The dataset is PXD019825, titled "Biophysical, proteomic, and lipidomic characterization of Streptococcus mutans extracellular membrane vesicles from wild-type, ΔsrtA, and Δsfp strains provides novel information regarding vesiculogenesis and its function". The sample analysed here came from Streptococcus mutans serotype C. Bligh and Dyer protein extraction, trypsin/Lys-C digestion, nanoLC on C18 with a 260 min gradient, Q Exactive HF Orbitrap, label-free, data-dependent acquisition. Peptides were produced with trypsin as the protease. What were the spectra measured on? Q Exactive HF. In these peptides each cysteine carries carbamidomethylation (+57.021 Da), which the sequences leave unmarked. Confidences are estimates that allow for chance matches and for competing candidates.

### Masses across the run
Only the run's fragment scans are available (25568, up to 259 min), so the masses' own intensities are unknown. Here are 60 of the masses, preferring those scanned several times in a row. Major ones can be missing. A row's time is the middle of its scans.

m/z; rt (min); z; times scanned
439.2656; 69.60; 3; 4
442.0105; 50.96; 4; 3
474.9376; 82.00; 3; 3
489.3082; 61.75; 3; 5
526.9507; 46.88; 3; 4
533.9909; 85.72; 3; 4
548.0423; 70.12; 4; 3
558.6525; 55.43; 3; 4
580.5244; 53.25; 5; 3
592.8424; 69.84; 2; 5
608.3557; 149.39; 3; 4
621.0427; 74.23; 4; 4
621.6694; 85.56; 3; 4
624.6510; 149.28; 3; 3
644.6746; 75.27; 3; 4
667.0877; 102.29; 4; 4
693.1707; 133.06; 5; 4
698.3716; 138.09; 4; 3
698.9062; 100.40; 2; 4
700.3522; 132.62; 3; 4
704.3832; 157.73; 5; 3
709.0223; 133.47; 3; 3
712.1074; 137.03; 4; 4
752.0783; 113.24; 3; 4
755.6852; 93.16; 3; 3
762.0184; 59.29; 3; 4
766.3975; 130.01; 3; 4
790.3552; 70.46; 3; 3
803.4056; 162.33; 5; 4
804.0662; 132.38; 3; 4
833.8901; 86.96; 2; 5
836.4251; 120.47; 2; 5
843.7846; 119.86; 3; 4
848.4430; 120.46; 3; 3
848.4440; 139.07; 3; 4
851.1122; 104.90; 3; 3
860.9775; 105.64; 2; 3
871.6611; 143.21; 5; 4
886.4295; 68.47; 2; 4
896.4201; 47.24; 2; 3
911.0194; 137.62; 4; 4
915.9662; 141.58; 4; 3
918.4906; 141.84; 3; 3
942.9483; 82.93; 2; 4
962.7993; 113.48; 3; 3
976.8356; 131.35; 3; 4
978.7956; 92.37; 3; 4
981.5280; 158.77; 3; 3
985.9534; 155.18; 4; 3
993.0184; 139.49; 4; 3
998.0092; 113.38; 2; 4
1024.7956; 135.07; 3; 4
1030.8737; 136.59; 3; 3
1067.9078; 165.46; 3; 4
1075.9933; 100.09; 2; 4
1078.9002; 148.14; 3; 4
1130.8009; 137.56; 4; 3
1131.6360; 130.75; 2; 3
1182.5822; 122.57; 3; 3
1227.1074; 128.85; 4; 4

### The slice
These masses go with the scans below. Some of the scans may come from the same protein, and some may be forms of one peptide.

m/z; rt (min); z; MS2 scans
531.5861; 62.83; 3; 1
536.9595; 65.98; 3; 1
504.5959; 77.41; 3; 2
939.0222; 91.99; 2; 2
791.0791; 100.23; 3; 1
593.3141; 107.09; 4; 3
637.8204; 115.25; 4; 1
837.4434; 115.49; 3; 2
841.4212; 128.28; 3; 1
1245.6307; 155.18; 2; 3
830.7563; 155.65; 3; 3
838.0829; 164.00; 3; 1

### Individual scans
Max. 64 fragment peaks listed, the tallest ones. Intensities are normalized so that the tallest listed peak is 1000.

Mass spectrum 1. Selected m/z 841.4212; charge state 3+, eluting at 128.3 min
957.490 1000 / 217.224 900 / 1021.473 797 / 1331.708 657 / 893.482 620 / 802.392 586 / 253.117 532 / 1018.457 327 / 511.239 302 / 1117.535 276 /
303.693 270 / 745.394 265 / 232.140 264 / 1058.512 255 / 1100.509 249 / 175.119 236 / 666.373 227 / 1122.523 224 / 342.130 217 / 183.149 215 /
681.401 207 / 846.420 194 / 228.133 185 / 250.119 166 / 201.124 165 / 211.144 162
ID: INGGWLDFDVVIATPDM[Oxidation]M[Oxidation]AIVGR 90%
Interpreted peaks: y1+ (175.12), b2+ (228.13), y2+ (232.14), y9++ (511.24), y7-CH4SO+ (745.39), b9+ (1018.46), y9+ (1021.47), b10-NH3+ (1100.51), b10+ (1117.54), y10+ (1122.52)

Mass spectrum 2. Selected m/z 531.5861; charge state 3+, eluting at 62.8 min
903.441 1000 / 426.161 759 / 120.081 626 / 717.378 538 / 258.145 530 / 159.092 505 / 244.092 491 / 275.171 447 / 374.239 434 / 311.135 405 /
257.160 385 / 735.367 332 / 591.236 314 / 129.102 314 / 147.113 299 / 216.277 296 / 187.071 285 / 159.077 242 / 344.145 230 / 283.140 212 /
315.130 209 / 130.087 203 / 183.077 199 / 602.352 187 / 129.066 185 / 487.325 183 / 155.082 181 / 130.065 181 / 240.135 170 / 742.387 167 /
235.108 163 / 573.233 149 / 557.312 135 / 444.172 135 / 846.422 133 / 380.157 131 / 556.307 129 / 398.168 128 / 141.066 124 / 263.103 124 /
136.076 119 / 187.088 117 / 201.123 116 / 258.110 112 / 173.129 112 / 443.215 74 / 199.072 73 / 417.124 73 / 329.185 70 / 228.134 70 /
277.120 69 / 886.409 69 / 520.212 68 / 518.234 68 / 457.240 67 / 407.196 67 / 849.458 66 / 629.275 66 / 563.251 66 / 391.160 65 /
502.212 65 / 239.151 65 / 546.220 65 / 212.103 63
ID: EAGADFVGEDDLVQK 99%
Interpreted peaks: immonium F (120.08), int. AG (129.07), y1-H2O+ (129.10), y1-NH3+ (130.09), y1+ (147.11), int. AD-CO (159.08), b2-H2O+ (183.08), int. AD (187.07), int. VQ (228.13), int. DF-CO (235.11), int. GAD (244.09), y2-H2O+ (257.16), b3+ (258.11), y2-NH3+ (258.15), int. DF (263.10), y2+ (275.17), b4-H2O+ (311.14), int. AGAD (315.13), int. DDL (344.15), y3+ (374.24), int. GADF (391.16), int. GEDD (417.12), b5-H2O+ (426.16), y8-H2O++ (443.22), b5+ (444.17), y4+ (487.33), a6+ (563.25), b6-H2O+ (573.23), b6+ (591.24), y5+ (602.35), y6+ (717.38), y7+ (846.42), y8-NH3+ (886.41), y8+ (903.44)
Another precursor seems to contribute: KAQEVWLSLQMEK, 3+, precursor 530.62. Ions: y3+ (407.20), b4+ (457.24), b5+ (556.31), y6+ (735.37), b6+ (742.39)

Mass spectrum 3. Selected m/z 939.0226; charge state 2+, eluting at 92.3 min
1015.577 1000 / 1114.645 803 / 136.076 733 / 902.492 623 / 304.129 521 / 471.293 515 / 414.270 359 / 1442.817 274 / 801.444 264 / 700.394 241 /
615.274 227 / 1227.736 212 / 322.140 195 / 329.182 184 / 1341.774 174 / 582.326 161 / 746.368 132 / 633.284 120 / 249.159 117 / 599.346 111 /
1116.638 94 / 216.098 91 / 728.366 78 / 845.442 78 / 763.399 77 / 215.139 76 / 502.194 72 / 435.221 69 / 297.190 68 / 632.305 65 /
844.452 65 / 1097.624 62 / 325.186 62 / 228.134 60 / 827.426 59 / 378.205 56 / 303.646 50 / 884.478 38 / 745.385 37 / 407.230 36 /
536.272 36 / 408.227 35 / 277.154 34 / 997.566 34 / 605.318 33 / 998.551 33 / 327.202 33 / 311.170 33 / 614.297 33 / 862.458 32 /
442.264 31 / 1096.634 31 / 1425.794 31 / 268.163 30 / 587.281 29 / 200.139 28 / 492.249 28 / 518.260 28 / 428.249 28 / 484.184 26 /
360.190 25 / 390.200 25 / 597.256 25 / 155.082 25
ID: GTYITNLVLTTTQGPGIK 99%
Interpreted peaks: immonium Y (136.08), int. GP (155.08), int. NL-CO (200.14), int. IT (215.14), int. TN (216.10), int. NL (228.13), int. YI-CO (249.16), int. PGI (268.16), int. YI (277.15), b3-H2O+ (304.13), int. ITN-H2O (311.17), b3+ (322.14), int. GPGI (325.19), int. NLV (327.20), int. ITN (329.18), a4+ (407.23), y4+ (414.27), int. TNLV (428.25), b4+ (435.22), int. ITNL (442.26), y5+ (471.29), b5-H2O+ (518.26), b5+ (536.27), y6-NH3+ (582.33), y6+ (599.35), b6-H2O+ (632.31), b6-NH3+ (633.28), y7+ (700.39), b7-H2O+ (745.39), b7-NH3+ (746.37), b7+ (763.40), y8+ (801.44), b8-H2O+ (844.45), b8-NH3+ (845.44), b8+ (862.46), y9-H2O+ (884.48), y9+ (902.49), y10-H2O+ (997.57), y10-NH3+ (998.55), y10+ (1015.58), y11-H2O+ (1096.63), y11-NH3+ (1097.62), y11+ (1114.65), y12+ (1227.74), y13+ (1341.77), y14-NH3+ (1425.79), y14+ (1442.82)

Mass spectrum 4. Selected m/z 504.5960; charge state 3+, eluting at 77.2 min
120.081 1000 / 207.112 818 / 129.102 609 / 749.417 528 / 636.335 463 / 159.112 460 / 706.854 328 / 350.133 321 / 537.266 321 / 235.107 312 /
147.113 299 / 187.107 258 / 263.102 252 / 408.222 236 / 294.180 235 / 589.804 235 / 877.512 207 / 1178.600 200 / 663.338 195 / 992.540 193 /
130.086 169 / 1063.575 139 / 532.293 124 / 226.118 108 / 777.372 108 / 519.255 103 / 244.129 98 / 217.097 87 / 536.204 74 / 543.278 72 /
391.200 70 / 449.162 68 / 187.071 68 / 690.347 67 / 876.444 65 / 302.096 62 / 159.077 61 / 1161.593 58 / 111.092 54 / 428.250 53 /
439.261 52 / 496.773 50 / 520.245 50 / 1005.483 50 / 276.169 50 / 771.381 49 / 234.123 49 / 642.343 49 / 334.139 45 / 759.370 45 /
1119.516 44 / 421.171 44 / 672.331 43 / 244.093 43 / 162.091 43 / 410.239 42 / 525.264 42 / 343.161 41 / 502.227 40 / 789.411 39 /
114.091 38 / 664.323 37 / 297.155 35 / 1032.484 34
ID: VSFDADKLVENFK 99%
Interpreted peaks: immonium F (120.08), y1-H2O+ (129.10), y1-NH3+ (130.09), y1+ (147.11), int. DA-CO (159.08), a2+ (159.11), int. DA (187.07), b2+ (187.11), int. SF-CO (207.11), int. SF-H2O (217.10), int. SF (235.11), int. EN (244.09), int. DK (244.13), int. FD (263.10), y2-H2O+ (276.17), y2+ (294.18), int. DAD (302.10), int. FDA (334.14), int. VEN (343.16), int. SFD (350.13), y3-NH3+ (391.20), y3+ (408.22), int. SFDA (421.17), int. ADKL (428.25), y7++ (439.26), int. FDAD (449.16), y8++ (496.77), b5-H2O+ (502.23), y4-H2O+ (519.26), y9++ (532.29), y4+ (537.27), y10++ (589.80), y5+ (636.34), y11++ (663.34), y12++ (706.85), y6+ (749.42), b8+ (876.44), y7+ (877.51), y8+ (992.54), y9+ (1063.58), y10+ (1178.60)

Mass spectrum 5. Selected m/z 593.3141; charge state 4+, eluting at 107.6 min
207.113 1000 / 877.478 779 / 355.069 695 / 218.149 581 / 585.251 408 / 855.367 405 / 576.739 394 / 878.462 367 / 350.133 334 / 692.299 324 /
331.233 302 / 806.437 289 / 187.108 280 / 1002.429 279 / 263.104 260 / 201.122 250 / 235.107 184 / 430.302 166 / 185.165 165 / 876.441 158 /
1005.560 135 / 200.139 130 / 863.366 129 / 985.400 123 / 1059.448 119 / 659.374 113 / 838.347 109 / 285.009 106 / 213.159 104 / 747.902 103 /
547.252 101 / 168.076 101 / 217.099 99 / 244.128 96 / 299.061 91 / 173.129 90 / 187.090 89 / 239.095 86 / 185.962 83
Compared with scan 4, the neutral mass is about 858.46 Da heavier. Shared peaks include scan 4's b2+ and b8+. Shifted by that mass: scan 4's y1+ to 1005.56 (y9+ here).
ID: VSFDADKLVENFKAFNDVIAK 90%
Interpreted peaks: b2+ (187.11), y2-H2O+ (200.14), y2-NH3+ (201.12), y2+ (218.15), y3+ (331.23), int. SFD (350.13), y4+ (430.30), y6+ (659.37), y13++ (747.90), y7+ (806.44), b8+ (876.44), y8+ (877.48), y9+ (1005.56)

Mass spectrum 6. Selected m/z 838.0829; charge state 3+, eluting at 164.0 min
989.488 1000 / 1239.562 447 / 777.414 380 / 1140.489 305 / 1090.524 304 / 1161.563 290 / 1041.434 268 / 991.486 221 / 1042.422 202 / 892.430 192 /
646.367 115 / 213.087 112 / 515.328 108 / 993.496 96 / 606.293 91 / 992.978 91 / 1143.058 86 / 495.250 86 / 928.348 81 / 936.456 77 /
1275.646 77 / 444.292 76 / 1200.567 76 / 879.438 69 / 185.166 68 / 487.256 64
ID: INGGWLDFDVVIATPDMMAIVGR + a sodium ion in place of a proton (+21.982 Da) (site open) 90%
Interpreted peaks: int. PD (213.09), y4+ (444.29), y9++ (495.25), y5+ (515.33), y6+ (646.37), y7+ (777.41), y8+ (892.43), y17++ (936.46), y9+ (989.49), y18++ (992.98), y10+ (1090.52), y21++ (1143.06), y11+ (1161.56)

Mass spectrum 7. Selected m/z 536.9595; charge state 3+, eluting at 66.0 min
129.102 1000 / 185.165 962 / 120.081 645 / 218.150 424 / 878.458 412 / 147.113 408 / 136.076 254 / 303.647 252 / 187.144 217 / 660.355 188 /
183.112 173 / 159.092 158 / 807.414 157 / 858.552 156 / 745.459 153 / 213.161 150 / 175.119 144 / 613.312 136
ID: LVENFKAFN[Deamidated]DVIAK 85% / another sequence or form 15%
Interpreted peaks: immonium F (120.08), y1-H2O+ (129.10), y1+ (147.11), a2+ (185.17), b2+ (213.16), y2+ (218.15), y6+ (660.36), y7+ (807.41), y8+ (878.46)

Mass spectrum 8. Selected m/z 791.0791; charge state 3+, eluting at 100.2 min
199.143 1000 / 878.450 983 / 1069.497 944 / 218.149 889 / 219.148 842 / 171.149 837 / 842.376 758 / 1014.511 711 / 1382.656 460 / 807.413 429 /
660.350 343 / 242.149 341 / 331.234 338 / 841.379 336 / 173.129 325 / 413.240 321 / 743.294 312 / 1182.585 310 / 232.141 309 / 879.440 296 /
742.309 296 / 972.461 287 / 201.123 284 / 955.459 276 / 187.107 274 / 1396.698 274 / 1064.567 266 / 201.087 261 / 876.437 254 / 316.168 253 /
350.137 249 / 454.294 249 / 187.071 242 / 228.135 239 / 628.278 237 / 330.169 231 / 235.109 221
Against scan 5, this peptide measures about 0.99 Da heavier. Recurring here: scan 5's b2+, b8+, y2+ and y3+. Shifted by that mass: that scan's y6+ to 660.35, y7+ to 807.41, y8+ to 878.45.
ID: VSFDADKLVENFKAFN[Deamidated]DVIAK 85% / another sequence or form 15%
Interpreted peaks: b2+ (187.11), y2-NH3+ (201.12), y2+ (218.15), b3-H2O+ (316.17), y3+ (331.23), y6+ (660.35), y7+ (807.41), b8+ (876.44), y8+ (878.45), y12+ (1396.70)

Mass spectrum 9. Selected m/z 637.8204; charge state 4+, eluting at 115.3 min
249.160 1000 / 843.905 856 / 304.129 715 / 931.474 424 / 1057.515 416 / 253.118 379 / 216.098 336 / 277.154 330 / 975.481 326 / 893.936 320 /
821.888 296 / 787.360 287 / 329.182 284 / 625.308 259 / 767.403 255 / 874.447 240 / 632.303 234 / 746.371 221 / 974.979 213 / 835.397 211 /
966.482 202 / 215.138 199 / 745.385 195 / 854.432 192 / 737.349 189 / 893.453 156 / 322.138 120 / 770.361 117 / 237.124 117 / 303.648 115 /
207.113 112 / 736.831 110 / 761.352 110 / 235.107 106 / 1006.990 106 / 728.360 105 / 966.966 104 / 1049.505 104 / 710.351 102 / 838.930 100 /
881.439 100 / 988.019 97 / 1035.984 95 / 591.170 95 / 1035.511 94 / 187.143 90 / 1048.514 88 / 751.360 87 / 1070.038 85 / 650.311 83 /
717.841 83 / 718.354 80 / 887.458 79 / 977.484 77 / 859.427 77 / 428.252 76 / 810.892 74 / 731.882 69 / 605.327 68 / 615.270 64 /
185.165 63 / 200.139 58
ID: GTYITNLVLTTTQGPGIKVDANSF + a calcium ion in place of two protons (+37.947 Da) (site open) 40% / another sequence or form 60%
Interpreted peaks: y2-H2O+ (235.11), y2+ (253.12), b3-H2O+ (304.13), b3+ (322.14), int. ITN (329.18), y5+ (591.17), b6-H2O+ (632.30), b6+ (650.31), y14++ (736.83), b7-H2O+ (745.39), b7-NH3+ (746.37), y15++ (787.36), y16-NH3++ (835.40), y16++ (843.91), y17++ (893.45), y19++ (1006.99), y20-H2O++ (1048.51), y20++ (1057.52)

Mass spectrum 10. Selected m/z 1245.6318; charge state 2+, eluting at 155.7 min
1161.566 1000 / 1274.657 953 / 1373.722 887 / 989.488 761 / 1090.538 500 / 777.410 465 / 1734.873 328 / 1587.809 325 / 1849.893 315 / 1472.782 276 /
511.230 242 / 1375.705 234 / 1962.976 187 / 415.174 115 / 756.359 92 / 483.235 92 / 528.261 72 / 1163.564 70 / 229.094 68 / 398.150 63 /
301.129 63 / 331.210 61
Against scan 6, the neutral mass is about 21.98 Da lighter. Recurring here: scan 6's y7+, y9+, y10+ and y11+.
ID: INGGWLDFDVVIATPDMMAIVGR 99%
Interpreted peaks: int. GGW (301.13), y3+ (331.21), b5-NH3+ (511.23), b5+ (528.26), b7+ (756.36), y7+ (777.41), y9+ (989.49), y10+ (1090.54), y11+ (1161.57), y12+ (1274.66), y13+ (1373.72), y14+ (1472.78), y15+ (1587.81), y16+ (1734.87), y17+ (1849.89), y18+ (1962.98)

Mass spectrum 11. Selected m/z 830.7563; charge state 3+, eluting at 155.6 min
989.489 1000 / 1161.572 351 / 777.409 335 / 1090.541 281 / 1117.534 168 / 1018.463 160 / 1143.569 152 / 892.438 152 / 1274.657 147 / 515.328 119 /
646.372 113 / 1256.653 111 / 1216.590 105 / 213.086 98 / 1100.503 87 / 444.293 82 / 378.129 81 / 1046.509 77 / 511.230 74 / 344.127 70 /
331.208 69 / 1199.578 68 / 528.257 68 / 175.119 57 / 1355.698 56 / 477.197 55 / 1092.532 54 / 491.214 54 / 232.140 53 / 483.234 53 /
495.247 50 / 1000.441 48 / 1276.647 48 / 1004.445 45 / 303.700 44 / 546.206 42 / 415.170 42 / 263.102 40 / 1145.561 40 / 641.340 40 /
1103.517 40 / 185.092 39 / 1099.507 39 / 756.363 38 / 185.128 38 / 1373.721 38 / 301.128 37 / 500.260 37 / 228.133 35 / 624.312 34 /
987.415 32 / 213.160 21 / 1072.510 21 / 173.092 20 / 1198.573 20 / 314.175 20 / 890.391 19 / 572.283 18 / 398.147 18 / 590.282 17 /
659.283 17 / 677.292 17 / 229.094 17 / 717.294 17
Same neutral mass as scan 10, in a different charge state and at about the same time. Shared peaks include that scan's b7+, y3+, y7+, y9+, y10+, y11+, y12+ and y13+.
ID: INGGWLDFDVVIATPDMMAIVGR 99%
Interpreted peaks: int. AT (173.09), y1+ (175.12), int. PD-CO (185.09), int. IA (185.13), int. PD (213.09), int. VI (213.16), b2+ (228.13), int. NGG (229.09), y2+ (232.14), int. DF (263.10), int. GGW (301.13), y3+ (331.21), int. PDM (344.13), int. DFD (378.13), int. NGGW (415.17), y4+ (444.29), int. DFDV (477.20), int. LDFD (491.21), y9++ (495.25), a5+ (500.26), b5-NH3+ (511.23), y5+ (515.33), b5+ (528.26), int. PDMMA (546.21), y11-H2O++ (572.28), b6-NH3+ (624.31), b6+ (641.34), y6+ (646.37), b7+ (756.36), y7+ (777.41), y8+ (892.44), y9+ (989.49), b9-H2O+ (1000.44), b9+ (1018.46), y10+ (1090.54), b10-H2O+ (1099.51), b10-NH3+ (1100.50), b10+ (1117.53), y11-H2O+ (1143.57), y11+ (1161.57), b11-H2O+ (1198.57), b11-NH3+ (1199.58), b11+ (1216.59), y12-H2O+ (1256.65), y12+ (1274.66), y13-H2O+ (1355.70), y13+ (1373.72)

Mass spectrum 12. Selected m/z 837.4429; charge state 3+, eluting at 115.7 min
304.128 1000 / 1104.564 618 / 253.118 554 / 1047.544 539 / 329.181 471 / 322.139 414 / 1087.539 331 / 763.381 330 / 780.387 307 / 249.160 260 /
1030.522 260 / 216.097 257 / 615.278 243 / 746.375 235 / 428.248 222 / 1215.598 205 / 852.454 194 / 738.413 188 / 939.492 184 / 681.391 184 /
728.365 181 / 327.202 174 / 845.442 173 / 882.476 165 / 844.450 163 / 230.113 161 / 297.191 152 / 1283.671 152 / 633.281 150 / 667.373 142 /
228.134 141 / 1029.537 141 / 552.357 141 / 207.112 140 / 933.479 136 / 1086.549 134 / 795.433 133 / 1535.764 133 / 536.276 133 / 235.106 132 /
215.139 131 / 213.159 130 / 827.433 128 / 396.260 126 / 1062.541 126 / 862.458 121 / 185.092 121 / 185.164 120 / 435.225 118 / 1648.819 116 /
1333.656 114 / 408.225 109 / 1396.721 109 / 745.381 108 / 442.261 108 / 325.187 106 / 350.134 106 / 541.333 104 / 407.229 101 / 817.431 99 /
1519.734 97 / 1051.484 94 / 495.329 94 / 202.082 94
Relative to scan 3, this peptide measures about 633.28 Da heavier. The peaks in common include that scan's b3+, b4+ and b8+. Shifted by that mass: scan 3's y4+ to 1047.54 (y10+ here), y5+ to 1104.56 (y11+ here), y9+ to 1535.76 (y15+ here).
ID: GTYITNLVLTTTQGPGIKVDANSF 90%
Interpreted peaks: int. LV-CO (185.16), int. NS (202.08), int. LV (213.16), int. IT (215.14), int. TN (216.10), int. NL (228.13), int. TQ (230.11), y2-H2O+ (235.11), y2+ (253.12), b3-H2O+ (304.13), b3+ (322.14), int. GPGI (325.19), int. NLV (327.20), int. ITN (329.18), y3-NH3+ (350.13), int. PGIK (396.26), a4+ (407.23), int. TNLV (428.25), b4+ (435.23), int. ITNL (442.26), int. PGIKV (495.33), b6-NH3+ (633.28), b7-H2O+ (745.38), b7-NH3+ (746.38), y7+ (780.39), b8-H2O+ (844.45), b8-NH3+ (845.44), b8+ (862.46), y10-H2O+ (1029.54), y10-NH3+ (1030.52), y10+ (1047.54), y11-H2O+ (1086.55), y11-NH3+ (1087.54), y11+ (1104.56), y12-NH3+ (1215.60), y15+ (1535.76)

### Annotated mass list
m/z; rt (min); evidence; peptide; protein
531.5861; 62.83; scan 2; EAGADFVGEDDLVQK; rplA
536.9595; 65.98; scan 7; LVENFKAFN[Deamidated]DVIAK; rplA
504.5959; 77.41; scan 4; VSFDADKLVENFK; rplA
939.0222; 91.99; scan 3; GTYITNLVLTTTQGPGIK; rplA
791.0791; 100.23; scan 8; VSFDADKLVENFKAFN[Deamidated]DVIAK; rplA
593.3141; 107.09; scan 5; VSFDADKLVENFKAFNDVIAK; rplA
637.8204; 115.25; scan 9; GTYITNLVLTTTQGPGIKVDANSF with a calcium ion in place of two protons (+37.947 Da); the site is not settled (only a guess); rplA, if the peptide is right
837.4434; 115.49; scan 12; GTYITNLVLTTTQGPGIKVDANSF; rplA
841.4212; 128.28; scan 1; INGGWLDFDVVIATPDM[Oxidation]M[Oxidation]AIVGR; rplA
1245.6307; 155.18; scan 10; INGGWLDFDVVIATPDMMAIVGR; rplA
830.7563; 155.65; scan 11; INGGWLDFDVVIATPDMMAIVGR; rplA
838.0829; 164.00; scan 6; INGGWLDFDVVIATPDMMAIVGR with a sodium ion in place of a proton (+21.982 Da) (unlocalised); rplA

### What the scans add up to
- Scans 1, 2, 3, 4, 5, 6, 7, 8, 10, 11 and 12: 7 peptides of Large ribosomal subunit protein uL1 (rplA, Q8DSY0). These scans cover residues 89-126, 178-198 and 206-229 of its 229 residues. Scan 9 may belong here too.